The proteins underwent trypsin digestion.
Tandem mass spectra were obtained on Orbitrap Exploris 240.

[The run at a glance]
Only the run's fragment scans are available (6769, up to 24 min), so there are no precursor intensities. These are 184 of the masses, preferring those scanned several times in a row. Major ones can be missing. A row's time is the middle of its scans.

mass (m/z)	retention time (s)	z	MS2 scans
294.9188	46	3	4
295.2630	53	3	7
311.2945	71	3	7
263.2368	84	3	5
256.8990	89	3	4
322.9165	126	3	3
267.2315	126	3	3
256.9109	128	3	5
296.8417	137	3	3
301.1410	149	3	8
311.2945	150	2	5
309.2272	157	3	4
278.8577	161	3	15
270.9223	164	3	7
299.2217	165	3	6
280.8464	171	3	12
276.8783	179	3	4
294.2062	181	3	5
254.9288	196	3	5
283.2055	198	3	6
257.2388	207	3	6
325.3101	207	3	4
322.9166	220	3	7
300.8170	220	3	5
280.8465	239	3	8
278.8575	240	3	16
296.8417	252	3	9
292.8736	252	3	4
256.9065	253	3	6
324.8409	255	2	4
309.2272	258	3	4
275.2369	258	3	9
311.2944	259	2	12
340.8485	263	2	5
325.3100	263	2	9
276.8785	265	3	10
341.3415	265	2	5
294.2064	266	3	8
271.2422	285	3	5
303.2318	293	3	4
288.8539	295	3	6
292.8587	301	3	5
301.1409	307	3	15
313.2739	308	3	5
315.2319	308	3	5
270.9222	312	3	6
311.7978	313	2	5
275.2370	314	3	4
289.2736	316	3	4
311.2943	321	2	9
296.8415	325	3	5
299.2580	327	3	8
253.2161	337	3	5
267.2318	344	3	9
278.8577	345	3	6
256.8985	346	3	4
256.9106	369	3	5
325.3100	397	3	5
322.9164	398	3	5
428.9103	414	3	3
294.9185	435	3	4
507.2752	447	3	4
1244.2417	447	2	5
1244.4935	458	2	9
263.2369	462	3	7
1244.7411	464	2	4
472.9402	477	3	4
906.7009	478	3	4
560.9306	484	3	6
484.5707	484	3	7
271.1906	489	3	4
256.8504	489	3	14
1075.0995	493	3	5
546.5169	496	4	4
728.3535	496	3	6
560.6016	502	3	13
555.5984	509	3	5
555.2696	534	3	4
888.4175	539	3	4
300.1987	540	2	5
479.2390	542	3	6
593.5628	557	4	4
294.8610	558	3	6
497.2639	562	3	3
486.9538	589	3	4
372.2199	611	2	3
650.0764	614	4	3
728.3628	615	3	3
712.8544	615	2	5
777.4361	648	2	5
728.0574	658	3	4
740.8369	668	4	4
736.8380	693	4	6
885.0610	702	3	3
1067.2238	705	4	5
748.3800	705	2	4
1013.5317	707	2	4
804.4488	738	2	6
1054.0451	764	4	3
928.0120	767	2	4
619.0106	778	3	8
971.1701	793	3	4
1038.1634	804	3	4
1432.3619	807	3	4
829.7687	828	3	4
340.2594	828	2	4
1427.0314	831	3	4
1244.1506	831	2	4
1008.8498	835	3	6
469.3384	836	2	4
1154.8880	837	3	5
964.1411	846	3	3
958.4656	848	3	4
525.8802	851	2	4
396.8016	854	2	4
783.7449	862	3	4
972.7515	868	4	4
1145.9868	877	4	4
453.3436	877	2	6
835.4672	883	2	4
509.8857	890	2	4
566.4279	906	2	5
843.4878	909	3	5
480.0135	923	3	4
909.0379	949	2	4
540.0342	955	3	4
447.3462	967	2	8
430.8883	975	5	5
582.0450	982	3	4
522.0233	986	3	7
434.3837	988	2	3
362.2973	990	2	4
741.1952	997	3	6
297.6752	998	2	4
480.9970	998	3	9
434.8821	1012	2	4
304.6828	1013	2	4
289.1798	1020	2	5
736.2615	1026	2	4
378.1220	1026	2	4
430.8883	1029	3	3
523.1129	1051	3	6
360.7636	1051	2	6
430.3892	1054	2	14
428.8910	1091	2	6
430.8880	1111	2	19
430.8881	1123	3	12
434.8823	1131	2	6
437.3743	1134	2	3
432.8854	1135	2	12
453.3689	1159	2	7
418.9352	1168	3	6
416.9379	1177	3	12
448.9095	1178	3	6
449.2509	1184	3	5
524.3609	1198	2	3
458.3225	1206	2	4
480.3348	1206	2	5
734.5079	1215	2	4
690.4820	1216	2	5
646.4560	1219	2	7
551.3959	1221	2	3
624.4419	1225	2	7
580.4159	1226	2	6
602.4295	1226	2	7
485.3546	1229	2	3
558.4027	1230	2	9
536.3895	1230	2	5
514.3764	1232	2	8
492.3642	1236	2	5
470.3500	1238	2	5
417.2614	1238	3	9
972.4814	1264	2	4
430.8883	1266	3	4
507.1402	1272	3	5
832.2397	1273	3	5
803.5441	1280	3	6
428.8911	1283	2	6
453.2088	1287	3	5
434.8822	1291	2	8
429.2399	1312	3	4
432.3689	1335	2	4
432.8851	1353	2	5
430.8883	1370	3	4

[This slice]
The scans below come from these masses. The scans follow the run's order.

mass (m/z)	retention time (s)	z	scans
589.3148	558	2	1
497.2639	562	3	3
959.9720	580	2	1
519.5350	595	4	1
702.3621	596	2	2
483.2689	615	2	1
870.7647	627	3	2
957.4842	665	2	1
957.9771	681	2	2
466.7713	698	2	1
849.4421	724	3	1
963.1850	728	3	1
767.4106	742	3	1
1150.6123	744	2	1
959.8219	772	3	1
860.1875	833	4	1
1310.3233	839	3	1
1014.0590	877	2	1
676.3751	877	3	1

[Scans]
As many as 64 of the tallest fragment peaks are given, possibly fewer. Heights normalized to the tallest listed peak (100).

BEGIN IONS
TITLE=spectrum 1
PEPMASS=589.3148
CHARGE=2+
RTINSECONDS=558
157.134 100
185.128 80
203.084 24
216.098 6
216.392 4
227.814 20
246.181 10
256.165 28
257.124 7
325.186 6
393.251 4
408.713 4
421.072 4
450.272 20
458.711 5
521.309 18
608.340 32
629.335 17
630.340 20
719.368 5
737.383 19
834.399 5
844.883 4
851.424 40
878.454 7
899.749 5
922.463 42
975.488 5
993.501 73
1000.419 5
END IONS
Sequences that fit:
1. ALAANESAGFVK (confidence 99%)
Fragment assignments: y2 at 246.18, y3 at 393.25, y4 at 450.27, y5 at 521.31, y6 at 608.34, y7 at 737.38, y8 at 851.42, y9 at 922.46, y10 at 993.50, b2 at 185.13, b3 at 256.17, y7-H2O at 719.37, y8-NH3 at 834.40, y10-H2O at 975.49, a2 at 157.13, internal SAG at 216.10, internal AAN at 257.12

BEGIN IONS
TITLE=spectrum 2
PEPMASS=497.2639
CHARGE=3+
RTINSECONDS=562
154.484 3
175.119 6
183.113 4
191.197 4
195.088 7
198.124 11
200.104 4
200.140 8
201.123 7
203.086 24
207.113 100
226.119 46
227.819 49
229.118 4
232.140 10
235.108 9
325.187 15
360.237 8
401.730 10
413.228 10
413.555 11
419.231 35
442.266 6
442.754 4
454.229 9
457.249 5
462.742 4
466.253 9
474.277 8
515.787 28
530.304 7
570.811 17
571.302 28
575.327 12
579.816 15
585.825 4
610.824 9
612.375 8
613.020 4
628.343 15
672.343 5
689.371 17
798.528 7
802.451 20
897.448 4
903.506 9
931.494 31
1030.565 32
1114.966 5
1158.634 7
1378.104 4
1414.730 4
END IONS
Sequences that fit:
1. SFPQVELNTNKGR (confidence 99%)
Fragment assignments: y1 at 175.12, y2 at 232.14, y3 at 360.24, y4 at 474.28, y5 at 575.33, y6 at 689.37, y7 at 802.45, y7^2+ at 401.73, y8 at 931.49, y8^2+ at 466.25, y9 at 1030.57, y9^2+ at 515.79, y10 at 1158.63, y10^2+ at 579.82, y11^2+ at 628.34, y11^3+ at 419.23, b2 at 235.11, y4-NH3 at 457.25, y6-NH3 at 672.34, y10-H2O^2+ at 570.81, y10-NH3^2+ at 571.30, b8-H2O at 897.45, a2 at 207.11, internal PQ-CO at 198.12, internal VE-CO at 201.12, internal PQ at 226.12, internal VE at 229.12, internal PQV at 325.19, internal PQVE at 454.23

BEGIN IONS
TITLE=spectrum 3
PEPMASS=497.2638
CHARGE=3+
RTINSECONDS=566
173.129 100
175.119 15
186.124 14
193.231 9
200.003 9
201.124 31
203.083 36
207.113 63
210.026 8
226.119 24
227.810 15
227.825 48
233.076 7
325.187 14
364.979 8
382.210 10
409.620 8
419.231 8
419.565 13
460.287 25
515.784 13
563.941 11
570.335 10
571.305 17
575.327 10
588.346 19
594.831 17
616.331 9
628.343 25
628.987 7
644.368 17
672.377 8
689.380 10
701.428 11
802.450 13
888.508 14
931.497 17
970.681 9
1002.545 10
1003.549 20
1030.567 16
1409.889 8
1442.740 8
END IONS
Same precursor as scan 2 and at about the same time. The peaks in common include that scan's y1, y5, y7, y8, y9, y9^2+, y11^2+ and y11^3+.
Sequences that fit:
1. SFPQVELNTNKGR (confidence 99%)
Fragment assignments: y1 at 175.12, y5 at 575.33, y7 at 802.45, y8 at 931.50, y9 at 1030.57, y9^2+ at 515.78, y11^2+ at 628.34, y11^3+ at 419.23, y10-NH3^2+ at 571.31, a2 at 207.11, internal PQV at 325.19

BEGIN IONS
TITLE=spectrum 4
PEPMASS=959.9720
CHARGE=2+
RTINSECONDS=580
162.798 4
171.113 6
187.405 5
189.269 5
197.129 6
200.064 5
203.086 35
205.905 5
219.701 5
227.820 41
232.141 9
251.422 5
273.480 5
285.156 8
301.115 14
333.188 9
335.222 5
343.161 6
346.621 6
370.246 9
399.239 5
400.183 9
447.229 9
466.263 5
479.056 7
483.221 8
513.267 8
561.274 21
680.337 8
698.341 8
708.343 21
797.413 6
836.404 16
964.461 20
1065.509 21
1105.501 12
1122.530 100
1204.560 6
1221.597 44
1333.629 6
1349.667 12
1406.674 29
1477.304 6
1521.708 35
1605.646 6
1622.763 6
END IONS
Sequences that fit:
1. LGVGADGQVGTQQFNNTGR (confidence 99%)
Fragment assignments: y2 at 232.14, y3 at 333.19, y4 at 447.23, y5 at 561.27, y6 at 708.34, y7 at 836.40, y8 at 964.46, y9 at 1065.51, y10 at 1122.53, y11 at 1221.60, y12 at 1349.67, y13 at 1406.67, y14 at 1521.71, b2 at 171.11, b6 at 513.27, b8 at 698.34, b9 at 797.41, y10-NH3 at 1105.50, b8-H2O at 680.34, internal GQV at 285.16, internal DGQ at 301.12, internal VGAD at 343.16, internal DGQV at 400.18

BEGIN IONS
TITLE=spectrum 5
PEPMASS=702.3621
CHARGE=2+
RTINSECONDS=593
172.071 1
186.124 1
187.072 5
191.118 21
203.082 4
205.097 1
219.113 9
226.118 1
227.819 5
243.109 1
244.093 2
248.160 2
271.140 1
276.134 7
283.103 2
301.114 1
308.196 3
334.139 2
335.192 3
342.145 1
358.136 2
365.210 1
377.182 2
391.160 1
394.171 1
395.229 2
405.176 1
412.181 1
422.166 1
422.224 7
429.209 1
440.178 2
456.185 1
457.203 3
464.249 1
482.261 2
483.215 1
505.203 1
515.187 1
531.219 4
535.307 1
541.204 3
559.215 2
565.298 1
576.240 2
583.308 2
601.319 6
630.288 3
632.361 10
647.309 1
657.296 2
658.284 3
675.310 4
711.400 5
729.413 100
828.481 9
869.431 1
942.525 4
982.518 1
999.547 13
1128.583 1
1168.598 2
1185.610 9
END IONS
Sequences that fit:
1. AFGEGNVPPLSSTK (confidence 99%)
Fragment assignments: y2 at 248.16, y3 at 335.19, y4 at 422.22, y5 at 535.31, y6 at 632.36, y7 at 729.41, y7^2+ at 365.21, y8 at 828.48, y9 at 942.53, y10 at 999.55, y11 at 1128.58, y12 at 1185.61, b2 at 219.11, b3 at 276.13, b4 at 405.18, b6 at 576.24, b7 at 675.31, y7-H2O at 711.40, b6-NH3 at 559.22, b7-H2O at 657.30, b7-NH3 at 658.28, a2 at 191.12, a4 at 377.18, internal GN at 172.07, internal GE at 187.07, internal FG at 205.10, internal GEG at 244.09, internal GNV at 271.14, internal EGN-H2O at 283.10, internal EGN at 301.11, internal PPL at 308.20, internal FGE at 334.14, internal GEGN at 358.14, internal FGEG at 391.16, internal PPLS at 395.23, internal PPLSS at 482.26, internal PPLSST at 583.31

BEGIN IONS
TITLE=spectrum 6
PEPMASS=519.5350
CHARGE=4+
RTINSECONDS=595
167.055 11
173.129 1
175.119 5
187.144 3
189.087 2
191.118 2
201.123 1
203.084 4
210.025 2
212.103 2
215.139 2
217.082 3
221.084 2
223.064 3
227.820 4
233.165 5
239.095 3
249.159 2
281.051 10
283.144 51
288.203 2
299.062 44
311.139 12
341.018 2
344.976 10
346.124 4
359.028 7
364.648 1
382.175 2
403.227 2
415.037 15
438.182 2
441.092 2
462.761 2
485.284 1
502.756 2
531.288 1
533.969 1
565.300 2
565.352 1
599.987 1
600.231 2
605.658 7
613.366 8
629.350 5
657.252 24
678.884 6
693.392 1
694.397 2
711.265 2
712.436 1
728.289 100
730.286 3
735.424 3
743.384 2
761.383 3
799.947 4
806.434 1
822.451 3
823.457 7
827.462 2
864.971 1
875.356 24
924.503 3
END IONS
Sequences that fit:
1. FISEEIVKSERPELTAAR (confidence 90%)
Fragment assignments: y1 at 175.12, y10^2+ at 565.30, y11^2+ at 629.35, y12^2+ at 678.88, y13^2+ at 735.42, y14^2+ at 799.95, y16^3+ at 605.66, a2 at 233.17

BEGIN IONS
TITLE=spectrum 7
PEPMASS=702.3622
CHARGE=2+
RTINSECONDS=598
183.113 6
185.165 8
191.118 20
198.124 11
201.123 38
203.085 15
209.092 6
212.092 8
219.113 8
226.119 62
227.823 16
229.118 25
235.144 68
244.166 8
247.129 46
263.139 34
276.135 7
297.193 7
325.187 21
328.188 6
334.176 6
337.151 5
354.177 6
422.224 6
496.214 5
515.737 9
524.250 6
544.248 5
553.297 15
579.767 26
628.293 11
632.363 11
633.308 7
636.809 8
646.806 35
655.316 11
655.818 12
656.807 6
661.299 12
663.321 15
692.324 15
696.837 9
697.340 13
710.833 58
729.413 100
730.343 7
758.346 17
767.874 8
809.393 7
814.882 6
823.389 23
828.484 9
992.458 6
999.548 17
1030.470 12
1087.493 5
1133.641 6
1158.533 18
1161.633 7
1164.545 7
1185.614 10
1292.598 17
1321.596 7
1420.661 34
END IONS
Same precursor as scan 5 and at about the same time. Shared peaks include that scan's b2, b3, y4, y6, y7, y8, y10 and y12.
Sequences that fit:
1. AFGEGNVPPLSSTK (confidence 99%)
Fragment assignments: y4 at 422.22, y6 at 632.36, y7 at 729.41, y8 at 828.48, y10 at 999.55, y12 at 1185.61, b2 at 219.11, b3 at 276.14, a2 at 191.12

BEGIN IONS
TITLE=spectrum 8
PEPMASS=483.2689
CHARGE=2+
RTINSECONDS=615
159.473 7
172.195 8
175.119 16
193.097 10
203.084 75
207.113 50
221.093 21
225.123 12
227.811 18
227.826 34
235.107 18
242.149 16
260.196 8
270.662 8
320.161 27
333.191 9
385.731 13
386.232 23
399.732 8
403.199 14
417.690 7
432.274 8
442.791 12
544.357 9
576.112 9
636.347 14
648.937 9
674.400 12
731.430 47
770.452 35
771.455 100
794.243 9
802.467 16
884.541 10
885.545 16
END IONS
Sequences that fit: no confident match

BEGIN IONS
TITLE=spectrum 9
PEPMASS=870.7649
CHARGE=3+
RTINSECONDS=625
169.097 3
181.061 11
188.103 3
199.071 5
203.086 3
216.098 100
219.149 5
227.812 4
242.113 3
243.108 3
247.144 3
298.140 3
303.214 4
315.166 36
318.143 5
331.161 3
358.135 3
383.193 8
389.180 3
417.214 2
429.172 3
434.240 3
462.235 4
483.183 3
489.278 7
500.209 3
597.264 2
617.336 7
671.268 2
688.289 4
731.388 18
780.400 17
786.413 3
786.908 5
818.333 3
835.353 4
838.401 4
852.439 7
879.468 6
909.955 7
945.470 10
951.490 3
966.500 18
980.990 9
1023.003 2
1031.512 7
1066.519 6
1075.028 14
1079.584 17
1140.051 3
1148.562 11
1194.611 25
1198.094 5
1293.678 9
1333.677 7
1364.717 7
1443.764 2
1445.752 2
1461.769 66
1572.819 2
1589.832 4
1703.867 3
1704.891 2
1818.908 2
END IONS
Sequences that fit:
1. SQVFSTAADNQPAVDISVYQGERK (confidence 99%)
Fragment assignments: y2 at 303.21, y4 at 489.28, y5 at 617.34, y6 at 780.40, y7 at 879.47, y8 at 966.50, y9 at 1079.58, y10 at 1194.61, y11 at 1293.68, y12 at 1364.72, y13 at 1461.77, y13^2+ at 731.39, y14 at 1589.83, y15 at 1703.87, y15^2+ at 852.44, y16 at 1818.91, y16^2+ at 909.96, y17^2+ at 945.47, y18^2+ at 980.99, y19^2+ at 1031.51, y20^2+ at 1075.03, y21^2+ at 1148.56, y22^2+ at 1198.09, b2 at 216.10, b3 at 315.17, b4 at 462.24, y13-H2O at 1443.76, y14-H2O^2+ at 786.41, y14-NH3^2+ at 786.91, y19-NH3^2+ at 1023.00, y20-NH3^2+ at 1066.52, y21-NH3^2+ at 1140.05, b2-NH3 at 199.07, b3-NH3 at 298.14, a2 at 188.10, a4 at 434.24, internal PA at 169.10, internal VF-CO at 219.15, internal NQ at 243.11, internal VF at 247.14, internal STAA at 331.16, internal DNQ at 358.14, internal PAVD at 383.19, internal ADNQ at 429.17

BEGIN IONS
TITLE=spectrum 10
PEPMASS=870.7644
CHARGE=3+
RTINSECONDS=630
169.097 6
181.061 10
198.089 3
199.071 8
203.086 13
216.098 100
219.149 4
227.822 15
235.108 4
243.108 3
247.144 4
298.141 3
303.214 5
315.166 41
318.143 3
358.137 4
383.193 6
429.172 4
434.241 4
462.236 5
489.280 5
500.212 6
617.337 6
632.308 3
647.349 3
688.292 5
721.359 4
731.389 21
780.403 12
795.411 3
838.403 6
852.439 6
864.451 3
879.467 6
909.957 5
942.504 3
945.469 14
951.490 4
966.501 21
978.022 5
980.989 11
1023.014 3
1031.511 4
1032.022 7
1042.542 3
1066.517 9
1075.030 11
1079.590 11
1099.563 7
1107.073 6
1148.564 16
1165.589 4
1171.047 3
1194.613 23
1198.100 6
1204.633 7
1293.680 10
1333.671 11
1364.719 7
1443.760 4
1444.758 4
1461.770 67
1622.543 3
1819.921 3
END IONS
Same precursor as scan 9 and at about the same time. Shared peaks include that scan's y15^2+, y16^2+, y17^2+, y18^2+, y19^2+, y20^2+, y21^2+ and y22^2+.
Sequences that fit:
1. SQVFSTAADNQPAVDISVYQGERK (confidence 99%)
Fragment assignments: y2 at 303.21, y4 at 489.28, y5 at 617.34, y6 at 780.40, y7 at 879.47, y8 at 966.50, y9 at 1079.59, y10 at 1194.61, y11 at 1293.68, y11^2+ at 647.35, y12 at 1364.72, y13 at 1461.77, y13^2+ at 731.39, y14^2+ at 795.41, y15^2+ at 852.44, y16^2+ at 909.96, y17^2+ at 945.47, y18^2+ at 980.99, y19^2+ at 1031.51, y20^2+ at 1075.03, y21^2+ at 1148.56, y22^2+ at 1198.10, b2 at 216.10, b3 at 315.17, b4 at 462.24, b7 at 721.36, y13-H2O at 1443.76, y20-NH3^2+ at 1066.52, b2-H2O at 198.09, b2-NH3 at 199.07, b3-NH3 at 298.14, b6-H2O at 632.31, a4 at 434.24, internal PA at 169.10, internal VF-CO at 219.15, internal FS at 235.11, internal NQ at 243.11, internal VF at 247.14, internal DNQ at 358.14, internal PAVD at 383.19, internal ADNQ at 429.17, y19^2+ isotope at 1032.02, y13-H2O isotope at 1444.76

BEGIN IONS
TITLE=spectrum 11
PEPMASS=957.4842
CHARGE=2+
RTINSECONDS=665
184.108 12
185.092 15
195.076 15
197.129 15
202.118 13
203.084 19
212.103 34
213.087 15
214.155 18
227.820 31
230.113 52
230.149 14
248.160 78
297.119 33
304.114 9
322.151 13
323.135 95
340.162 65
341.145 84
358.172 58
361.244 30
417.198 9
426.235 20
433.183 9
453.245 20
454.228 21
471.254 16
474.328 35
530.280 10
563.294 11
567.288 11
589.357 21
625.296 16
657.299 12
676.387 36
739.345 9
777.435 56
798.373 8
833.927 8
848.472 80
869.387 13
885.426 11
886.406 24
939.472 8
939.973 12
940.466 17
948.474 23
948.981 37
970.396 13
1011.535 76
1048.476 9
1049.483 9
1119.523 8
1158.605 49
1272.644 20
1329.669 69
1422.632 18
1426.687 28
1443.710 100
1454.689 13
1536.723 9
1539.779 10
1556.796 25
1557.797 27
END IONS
Sequences that fit:
1. QTQINGNFYATSDLITK (confidence 99%)
Fragment assignments: y2 at 248.16, y3 at 361.24, y4 at 474.33, y5 at 589.36, y6 at 676.39, y7 at 777.44, y8 at 848.47, y9 at 1011.54, y10 at 1158.61, y11 at 1272.64, y12 at 1329.67, y13 at 1443.71, y14 at 1556.80, b2 at 230.11, b3 at 358.17, b4 at 471.25, y2-H2O at 230.15, y13-NH3 at 1426.69, y14-NH3 at 1539.78, y15-H2O^2+ at 833.93, b2-H2O at 212.10, b2-NH3 at 213.09, b3-H2O at 340.16, b3-NH3 at 341.15, b4-H2O at 453.25, b4-NH3 at 454.23, b5-H2O at 567.29, b6-NH3 at 625.30, b8-H2O at 885.43, b8-NH3 at 886.41, b9-H2O at 1048.48, b10-H2O at 1119.52, b13-H2O at 1422.63, a2 at 202.12, p-H2O^2+ at 948.47, internal TSD at 304.11, internal TSDL at 417.20, internal NGNF at 433.18, p-H2O^2+ isotope at 948.98, b9-H2O isotope at 1049.48, y14 isotope at 1557.80

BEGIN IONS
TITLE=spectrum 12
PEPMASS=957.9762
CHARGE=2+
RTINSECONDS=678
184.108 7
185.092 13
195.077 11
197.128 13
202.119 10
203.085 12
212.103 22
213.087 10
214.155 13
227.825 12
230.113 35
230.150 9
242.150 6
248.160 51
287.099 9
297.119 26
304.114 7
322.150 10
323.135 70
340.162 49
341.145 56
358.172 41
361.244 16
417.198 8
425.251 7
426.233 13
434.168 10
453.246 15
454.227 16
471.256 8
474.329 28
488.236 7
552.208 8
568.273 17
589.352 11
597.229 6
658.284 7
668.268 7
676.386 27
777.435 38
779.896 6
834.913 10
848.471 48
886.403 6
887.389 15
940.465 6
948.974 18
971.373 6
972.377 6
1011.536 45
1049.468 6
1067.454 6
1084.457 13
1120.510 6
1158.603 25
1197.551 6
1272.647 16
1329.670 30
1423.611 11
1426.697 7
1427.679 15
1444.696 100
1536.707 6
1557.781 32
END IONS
Compared with scan 11, this peptide measures about 0.98 Da heavier. Recurring here: that scan's y5, y6, y7, y8, y9, y10, y11 and y12. Moved by the same mass: scan 11's y13 to 1444.70, y14 to 1557.78.
Sequences that fit:
1. QTQIN(deam)GNFYATSDLITK (confidence 99%)
Fragment assignments: y2 at 248.16, y3 at 361.24, y4 at 474.33, y5 at 589.35, y6 at 676.39, y7 at 777.44, y8 at 848.47, y9 at 1011.54, y10 at 1158.60, y11 at 1272.65, y12 at 1329.67, y13 at 1444.70, y14 at 1557.78, b2 at 230.11, b3 at 358.17, b4 at 471.26, y2-H2O at 230.15, y13-NH3 at 1427.68, y15-NH3^2+ at 834.91, b2-H2O at 212.10, b2-NH3 at 213.09, b3-H2O at 340.16, b3-NH3 at 341.15, b4-H2O at 453.25, b4-NH3 at 454.23, b5-H2O at 568.27, b8-H2O at 886.40, b8-NH3 at 887.39, b9-H2O at 1049.47, b10-H2O at 1120.51, b13-H2O at 1423.61, b14-H2O at 1536.71, a2 at 202.12, p-H2O^2+ at 948.97, internal QI-CO at 214.16, internal QI at 242.15, internal N(deam)GN at 287.10, internal TSD at 304.11, internal TSDL at 417.20, internal N(deam)GNF at 434.17

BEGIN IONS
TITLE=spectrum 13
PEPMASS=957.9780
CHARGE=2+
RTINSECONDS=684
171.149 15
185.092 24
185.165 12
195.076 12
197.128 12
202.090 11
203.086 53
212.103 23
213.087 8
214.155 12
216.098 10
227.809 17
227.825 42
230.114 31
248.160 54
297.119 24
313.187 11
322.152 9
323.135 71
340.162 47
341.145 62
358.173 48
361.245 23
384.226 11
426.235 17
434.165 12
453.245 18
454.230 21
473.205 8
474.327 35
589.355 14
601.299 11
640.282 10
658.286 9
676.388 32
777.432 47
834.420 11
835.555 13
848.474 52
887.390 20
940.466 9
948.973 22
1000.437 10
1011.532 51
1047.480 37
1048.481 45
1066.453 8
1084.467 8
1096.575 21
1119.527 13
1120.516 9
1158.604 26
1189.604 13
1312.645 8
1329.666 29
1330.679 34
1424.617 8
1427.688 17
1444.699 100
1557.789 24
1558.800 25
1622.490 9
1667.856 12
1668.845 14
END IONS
The same precursor as scan 12 and at about the same time. Recurring here: scan 12's y6, y7, y8, y9, y10, y12, y13 and y14.
Sequences that fit:
1. QTQIN(deam)GNFYATSDLITK (confidence 99%)
Fragment assignments: y2 at 248.16, y3 at 361.25, y4 at 474.33, y5 at 589.36, y6 at 676.39, y7 at 777.43, y8 at 848.47, y9 at 1011.53, y10 at 1158.60, y12 at 1329.67, y13 at 1444.70, y14 at 1557.79, b2 at 230.11, b3 at 358.17, y12-NH3 at 1312.65, y15-H2O^2+ at 834.42, b2-H2O at 212.10, b2-NH3 at 213.09, b3-H2O at 340.16, b3-NH3 at 341.15, b4-H2O at 453.25, b4-NH3 at 454.23, b8-NH3 at 887.39, b10-H2O at 1120.52, p-H2O^2+ at 948.97, internal N(deam)GNF at 434.17, y12 isotope at 1330.68, y14 isotope at 1558.80

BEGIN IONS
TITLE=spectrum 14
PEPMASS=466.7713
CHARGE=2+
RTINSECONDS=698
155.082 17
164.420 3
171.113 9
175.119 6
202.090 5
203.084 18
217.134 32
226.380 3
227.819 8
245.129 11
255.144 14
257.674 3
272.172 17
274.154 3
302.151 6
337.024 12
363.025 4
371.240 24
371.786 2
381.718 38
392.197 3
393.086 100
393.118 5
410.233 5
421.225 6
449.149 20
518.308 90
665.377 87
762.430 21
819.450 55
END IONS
Sequences that fit:
1. IGPFFVPR (confidence 99%)
Fragment assignments: y1 at 175.12, y2 at 272.17, y3 at 371.24, y4 at 518.31, y5 at 665.38, y6 at 762.43, y6^2+ at 381.72, y7 at 819.45, y7^2+ at 410.23, b2 at 171.11, y2-NH3 at 255.14, internal GP at 155.08, internal PF-CO at 217.13, internal PF at 245.13, internal GPF at 302.15, internal PFF at 392.20

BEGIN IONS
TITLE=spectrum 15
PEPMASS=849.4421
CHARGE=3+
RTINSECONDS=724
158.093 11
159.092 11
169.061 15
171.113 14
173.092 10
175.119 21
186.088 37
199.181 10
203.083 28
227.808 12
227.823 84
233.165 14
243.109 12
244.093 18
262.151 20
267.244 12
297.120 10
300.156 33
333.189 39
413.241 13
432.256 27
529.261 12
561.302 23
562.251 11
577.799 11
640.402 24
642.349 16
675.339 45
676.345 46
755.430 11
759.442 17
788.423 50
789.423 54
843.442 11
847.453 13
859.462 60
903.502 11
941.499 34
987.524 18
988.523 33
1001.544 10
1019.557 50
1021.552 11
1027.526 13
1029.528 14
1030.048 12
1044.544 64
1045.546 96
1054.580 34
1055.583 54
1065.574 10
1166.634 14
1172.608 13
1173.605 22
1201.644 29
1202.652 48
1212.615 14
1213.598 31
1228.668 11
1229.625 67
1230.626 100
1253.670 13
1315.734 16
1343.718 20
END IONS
Sequences that fit:
1. DGVSVAKEVELKDSLENMGASLVR (confidence 60%)
Fragment assignments: y1 at 175.12, y8 at 847.45, b6 at 529.26, y1-NH3 at 158.09, p-H2O^3+ at 843.44
Likely interfering peptide: ADLLKVNGEIFIGQGQALNEVASR (3+, m/z 848.13): y2 at 262.15, b3 at 300.16, y3 at 333.19, b4 at 413.24, y4 at 432.26, y5 at 561.30, b6 at 640.40, y6 at 675.34, y7 at 788.42, y8 at 859.46, y9 at 987.52, y10 at 1044.54, y11 at 1172.61, y12 at 1229.63

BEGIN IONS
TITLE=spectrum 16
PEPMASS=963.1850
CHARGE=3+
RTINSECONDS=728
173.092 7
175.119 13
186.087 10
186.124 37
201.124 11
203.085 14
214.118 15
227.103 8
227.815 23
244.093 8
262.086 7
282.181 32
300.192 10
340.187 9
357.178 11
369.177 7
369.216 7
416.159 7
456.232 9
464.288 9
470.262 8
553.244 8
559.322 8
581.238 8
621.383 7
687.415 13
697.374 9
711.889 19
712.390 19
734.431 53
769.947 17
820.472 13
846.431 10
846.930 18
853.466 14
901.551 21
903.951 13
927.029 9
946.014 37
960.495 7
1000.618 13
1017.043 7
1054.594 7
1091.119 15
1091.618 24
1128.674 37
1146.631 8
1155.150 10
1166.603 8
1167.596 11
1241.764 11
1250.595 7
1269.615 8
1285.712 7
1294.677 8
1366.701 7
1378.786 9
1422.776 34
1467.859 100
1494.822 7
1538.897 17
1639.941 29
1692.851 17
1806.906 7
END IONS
Sequences that fit:
1. ISVLSINEIINPQTAQNQAGVQLGHSR (confidence 90%)
Fragment assignments: y1 at 175.12, y4 at 456.23, y6 at 697.37, y8 at 853.47, y11 at 1166.60, y16^2+ at 846.43, b2 at 201.12, b3 at 300.19, y6-H2O^2+ at 340.19, b3-H2O at 282.18, y16^2+ isotope at 846.93

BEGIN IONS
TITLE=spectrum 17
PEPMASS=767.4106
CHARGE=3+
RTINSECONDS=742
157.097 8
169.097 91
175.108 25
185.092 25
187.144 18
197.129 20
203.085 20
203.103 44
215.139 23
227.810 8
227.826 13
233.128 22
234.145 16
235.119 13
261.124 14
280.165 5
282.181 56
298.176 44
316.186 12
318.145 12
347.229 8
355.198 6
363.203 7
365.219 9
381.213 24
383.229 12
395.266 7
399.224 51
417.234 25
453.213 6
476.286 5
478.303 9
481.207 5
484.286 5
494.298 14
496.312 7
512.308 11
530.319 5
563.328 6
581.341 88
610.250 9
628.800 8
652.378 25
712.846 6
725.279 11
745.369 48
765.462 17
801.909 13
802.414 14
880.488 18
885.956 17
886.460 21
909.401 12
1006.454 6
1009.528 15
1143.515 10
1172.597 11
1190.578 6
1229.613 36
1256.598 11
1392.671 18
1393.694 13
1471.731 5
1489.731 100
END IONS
Sequences that fit:
1. TTITLPALPYGYEDLAPHISK (confidence 99%)
Fragment assignments: y2 at 234.15, y3 at 347.23, y4 at 484.29, y5 at 581.34, y6 at 652.38, y7 at 765.46, y8 at 880.49, y9 at 1009.53, y10 at 1172.60, y11 at 1229.61, y12 at 1392.67, y13 at 1489.73, y13^2+ at 745.37, y14^2+ at 801.91, y16^2+ at 885.96, b2 at 203.10, b3 at 316.19, b4 at 417.23, b5 at 530.32, y5-H2O at 563.33, y13-H2O at 1471.73, b2-H2O at 185.09, b3-H2O at 298.18, b4-H2O at 399.22, b5-H2O at 512.31, a2 at 175.11, internal PA at 169.10, internal TI-CO at 187.14, internal TI-H2O at 197.13, internal TI at 215.14, internal PY-CO at 233.13, internal PH at 235.12, internal PY at 261.12, internal LPA at 282.18, internal PYG at 318.15, internal TLPA at 383.23, internal LPAL at 395.27, internal PYGY at 481.21, internal PYGYE at 610.25, internal PYGYED at 725.28, y14^2+ isotope at 802.41, y16^2+ isotope at 886.46

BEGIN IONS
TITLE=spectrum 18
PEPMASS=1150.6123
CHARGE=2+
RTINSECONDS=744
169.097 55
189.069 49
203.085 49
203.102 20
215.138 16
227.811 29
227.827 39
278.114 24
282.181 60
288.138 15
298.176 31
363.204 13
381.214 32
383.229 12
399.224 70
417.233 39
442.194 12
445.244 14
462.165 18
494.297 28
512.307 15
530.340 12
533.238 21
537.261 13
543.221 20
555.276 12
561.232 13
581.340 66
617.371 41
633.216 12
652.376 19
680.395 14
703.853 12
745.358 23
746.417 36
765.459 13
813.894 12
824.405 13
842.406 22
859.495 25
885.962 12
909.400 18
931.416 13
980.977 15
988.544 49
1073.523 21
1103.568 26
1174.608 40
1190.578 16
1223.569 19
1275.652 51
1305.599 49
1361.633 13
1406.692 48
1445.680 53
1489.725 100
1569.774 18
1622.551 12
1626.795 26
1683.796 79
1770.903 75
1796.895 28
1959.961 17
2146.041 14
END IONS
Same neutral mass as scan 17, in a different charge state and at about the same time. The peaks in common include scan 17's b2, b4, y5, y6, y7, y13 and y16^2+.
Sequences that fit:
1. TTITLPALPYGYEDLAPHISK (confidence 90%)
Fragment assignments: y5 at 581.34, y6 at 652.38, y7 at 765.46, y13 at 1489.73, y16 at 1770.90, y16^2+ at 885.96, b2 at 203.10, b4 at 417.23, b3-H2O at 298.18, b4-H2O at 399.22, b5-H2O at 512.31, b7-H2O at 680.40, internal LPA at 282.18, internal TLPA at 383.23, internal ALPY at 445.24

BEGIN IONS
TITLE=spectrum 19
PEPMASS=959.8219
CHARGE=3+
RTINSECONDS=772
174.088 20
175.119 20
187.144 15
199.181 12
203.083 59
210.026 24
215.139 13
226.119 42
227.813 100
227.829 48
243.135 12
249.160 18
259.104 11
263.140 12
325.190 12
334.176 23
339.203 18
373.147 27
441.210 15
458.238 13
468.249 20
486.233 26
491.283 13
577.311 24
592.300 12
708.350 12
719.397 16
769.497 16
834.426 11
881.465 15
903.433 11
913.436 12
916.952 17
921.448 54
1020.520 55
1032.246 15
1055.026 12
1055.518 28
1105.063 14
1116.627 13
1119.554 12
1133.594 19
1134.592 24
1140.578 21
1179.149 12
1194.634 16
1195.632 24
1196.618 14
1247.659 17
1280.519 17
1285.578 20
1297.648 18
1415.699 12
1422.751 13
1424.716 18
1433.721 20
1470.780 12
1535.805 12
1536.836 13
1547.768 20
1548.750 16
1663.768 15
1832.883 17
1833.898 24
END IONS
Sequences that fit:
1. NSGNLLAVYIGLDNGENIVSDDLSEKK (confidence 99%)
Fragment assignments: y4 at 491.28, y6 at 719.40, y7 at 834.43, y8 at 921.45, y9 at 1020.52, y10 at 1133.59, y11 at 1247.66, y13 at 1433.72, y14 at 1547.77, y17 at 1832.88, y17^2+ at 916.95, y19^2+ at 1055.03, y22^2+ at 1196.62, b3 at 259.10, b4 at 373.15, b5 at 486.23, y8-H2O at 903.43, y13-H2O at 1415.70, y13-H2O^2+ at 708.35, a2 at 174.09, a5 at 458.24, internal AVY at 334.18, y10 isotope at 1134.59, y17 isotope at 1833.90

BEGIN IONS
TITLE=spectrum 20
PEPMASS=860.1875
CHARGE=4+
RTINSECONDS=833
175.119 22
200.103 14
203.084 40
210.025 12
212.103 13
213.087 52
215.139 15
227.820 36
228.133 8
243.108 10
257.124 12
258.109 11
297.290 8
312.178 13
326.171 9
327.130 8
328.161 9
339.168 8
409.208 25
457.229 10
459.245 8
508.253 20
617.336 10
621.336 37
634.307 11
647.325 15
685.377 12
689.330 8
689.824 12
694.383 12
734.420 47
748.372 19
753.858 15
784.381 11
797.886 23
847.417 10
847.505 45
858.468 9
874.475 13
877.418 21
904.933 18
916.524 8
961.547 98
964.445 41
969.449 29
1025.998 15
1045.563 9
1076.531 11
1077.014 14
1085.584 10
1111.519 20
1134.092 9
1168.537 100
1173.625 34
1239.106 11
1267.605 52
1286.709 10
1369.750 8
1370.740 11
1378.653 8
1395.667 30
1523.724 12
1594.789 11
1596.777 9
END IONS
Sequences that fit:
1. DAAIHLLLNPDLTLEDVAQQVGFSETSTFHR (confidence 99%)
Fragment assignments: y1 at 175.12, y2 at 312.18, y3 at 459.25, y5 at 647.33, y6 at 748.37, y7 at 877.42, y8 at 964.45, y9 at 1111.52, y10 at 1168.54, y11 at 1267.61, y11^2+ at 634.31, y12 at 1395.67, y13 at 1523.72, y14^2+ at 797.89, y15^2+ at 847.42, y16^2+ at 904.93, y17^2+ at 969.45, y18^2+ at 1026.00, y22^2+ at 1239.11, b3 at 258.11, b5 at 508.25, b6 at 621.34, b7 at 734.42, b8 at 847.51, b9 at 961.55, b11 at 1173.63, b12 at 1286.71, b13^2+ at 694.38, y12-H2O^2+ at 689.33, y12-NH3^2+ at 689.82, y13-NH3^2+ at 753.86, b13-H2O at 1369.75, b13-NH3 at 1370.74, b13-H2O^2+ at 685.38, internal AQ at 200.10, internal NP at 212.10, internal PD at 213.09, internal LT at 215.14, internal LN at 228.13, internal QQ at 257.12, internal PDL at 326.17, internal NPD at 327.13, internal AQQ at 328.16, internal LEDV at 457.23

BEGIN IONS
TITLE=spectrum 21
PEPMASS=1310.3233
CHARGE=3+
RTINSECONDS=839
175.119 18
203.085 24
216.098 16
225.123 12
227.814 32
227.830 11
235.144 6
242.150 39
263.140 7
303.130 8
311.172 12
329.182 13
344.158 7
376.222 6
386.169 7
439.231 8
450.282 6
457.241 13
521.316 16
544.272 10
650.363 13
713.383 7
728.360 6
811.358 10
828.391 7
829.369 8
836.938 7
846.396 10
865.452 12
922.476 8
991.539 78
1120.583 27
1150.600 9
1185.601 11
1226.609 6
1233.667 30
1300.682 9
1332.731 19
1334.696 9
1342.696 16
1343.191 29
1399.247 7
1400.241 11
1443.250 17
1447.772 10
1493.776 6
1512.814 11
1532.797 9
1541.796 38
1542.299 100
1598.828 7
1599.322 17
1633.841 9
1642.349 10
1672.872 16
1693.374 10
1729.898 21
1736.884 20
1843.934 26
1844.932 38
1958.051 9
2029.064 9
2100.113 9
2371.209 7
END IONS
Sequences that fit:
1. IQSQSTSNPTSISQVAAEAALN(deam)GPQDVLEPMIEAFKR (confidence 95%)
Fragment assignments: y1 at 175.12, y3 at 450.28, y4 at 521.32, y5 at 650.36, y8 at 991.54, y9 at 1120.58, y10 at 1233.67, y11 at 1332.73, y12 at 1447.77, y14 at 1672.87, y14^2+ at 836.94, y15 at 1729.90, y15^2+ at 865.45, y16 at 1844.93, y18 at 2029.06, y19 at 2100.11, y21^2+ at 1150.60, y22 at 2371.21, y25^2+ at 1343.19, y27^2+ at 1443.25, y28^2+ at 1493.78, y29^2+ at 1542.30, y30^2+ at 1599.32, y32^2+ at 1693.37, y33^2+ at 1736.88, b2 at 242.15, b3 at 329.18, b4 at 457.24, b5 at 544.27, b8 at 846.40, y31-H2O^2+ at 1633.84, b2-NH3 at 225.12, b3-H2O at 311.17, b4-H2O at 439.23, b8-H2O at 828.39, b8-NH3 at 829.37, b12-H2O at 1226.61, internal QS at 216.10, internal SQS at 303.13, internal QSQ at 344.16

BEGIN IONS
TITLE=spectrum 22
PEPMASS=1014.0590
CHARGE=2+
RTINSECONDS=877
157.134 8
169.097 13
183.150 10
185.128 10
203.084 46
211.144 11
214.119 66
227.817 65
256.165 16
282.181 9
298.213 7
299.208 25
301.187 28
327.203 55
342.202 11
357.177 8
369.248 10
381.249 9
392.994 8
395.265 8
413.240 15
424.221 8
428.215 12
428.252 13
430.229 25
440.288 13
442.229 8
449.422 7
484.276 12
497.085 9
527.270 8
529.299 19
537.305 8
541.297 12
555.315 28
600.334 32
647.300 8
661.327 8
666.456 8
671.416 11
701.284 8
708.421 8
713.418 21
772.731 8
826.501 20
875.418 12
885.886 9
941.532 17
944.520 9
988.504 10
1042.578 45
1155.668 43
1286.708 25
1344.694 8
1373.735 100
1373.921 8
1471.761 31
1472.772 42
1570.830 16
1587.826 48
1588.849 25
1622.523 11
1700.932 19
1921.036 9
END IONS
Sequences that fit:
1. AAALLDVSMITDIIAVEGPK (confidence 99%)
Fragment assignments: y3 at 301.19, y4 at 430.23, y5 at 529.30, y6 at 600.33, y7 at 713.42, y8 at 826.50, y9 at 941.53, y10 at 1042.58, y11 at 1155.67, y12 at 1286.71, y13 at 1373.74, y15 at 1587.83, y16 at 1700.93, b3 at 214.12, b4 at 327.20, b5 at 440.29, b6 at 555.32, b6-H2O at 537.31, a4 at 299.21, internal AL-CO at 157.13, internal AL at 185.13, internal AAL at 256.17, internal ALL at 298.21, internal LLD at 342.20, internal AVEG at 357.18, internal AALL at 369.25, internal ALLD at 413.24

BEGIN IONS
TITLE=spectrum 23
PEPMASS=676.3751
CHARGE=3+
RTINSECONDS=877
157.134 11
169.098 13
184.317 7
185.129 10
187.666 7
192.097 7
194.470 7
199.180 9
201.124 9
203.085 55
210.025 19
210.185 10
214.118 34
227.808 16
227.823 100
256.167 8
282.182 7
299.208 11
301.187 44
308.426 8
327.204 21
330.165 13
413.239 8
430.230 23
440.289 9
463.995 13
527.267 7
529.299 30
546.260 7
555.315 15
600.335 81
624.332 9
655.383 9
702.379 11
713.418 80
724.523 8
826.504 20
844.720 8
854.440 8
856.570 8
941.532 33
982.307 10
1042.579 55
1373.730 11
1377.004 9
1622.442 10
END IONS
The same neutral mass as scan 22, in a different charge state and at about the same time. The peaks in common include scan 22's y4, y5, y6, y7, y8, y9, y10 and y13.
Sequences that fit:
1. AAALLDVSMITDIIAVEGPK (confidence 99%)
Fragment assignments: y3 at 301.19, y4 at 430.23, y5 at 529.30, y6 at 600.34, y7 at 713.42, y8 at 826.50, y9 at 941.53, y10 at 1042.58, y13 at 1373.73, b3 at 214.12, b4 at 327.20, b5 at 440.29, b6 at 555.32, b9-H2O at 854.44, a4 at 299.21, internal AL-CO at 157.13, internal AL at 185.13, internal AAL at 256.17, internal ITD at 330.17, internal ALLD at 413.24

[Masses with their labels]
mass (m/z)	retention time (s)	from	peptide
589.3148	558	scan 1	ALAANESAGFVK
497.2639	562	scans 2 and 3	SFPQVELNTNKGR
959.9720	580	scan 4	LGVGADGQVGTQQFNNTGR
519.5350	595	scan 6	FISEEIVKSERPELTAAR
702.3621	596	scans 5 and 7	AFGEGNVPPLSSTK
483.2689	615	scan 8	not assigned
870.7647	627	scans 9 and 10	SQVFSTAADNQPAVDISVYQGERK
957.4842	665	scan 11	QTQINGNFYATSDLITK
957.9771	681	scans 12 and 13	QTQIN(deam)GNFYATSDLITK
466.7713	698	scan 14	IGPFFVPR
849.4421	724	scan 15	DGVSVAKEVELKDSLENMGASLVR (uncertain)
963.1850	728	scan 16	ISVLSINEIINPQTAQNQAGVQLGHSR
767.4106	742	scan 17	TTITLPALPYGYEDLAPHISK
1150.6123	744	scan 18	TTITLPALPYGYEDLAPHISK
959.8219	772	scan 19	NSGNLLAVYIGLDNGENIVSDDLSEKK
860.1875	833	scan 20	DAAIHLLLNPDLTLEDVAQQVGFSETSTFHR
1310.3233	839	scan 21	IQSQSTSNPTSISQVAAEAALN(deam)GPQDVLEPMIEAFKR
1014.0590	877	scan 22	AAALLDVSMITDIIAVEGPK
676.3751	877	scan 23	AAALLDVSMITDIIAVEGPK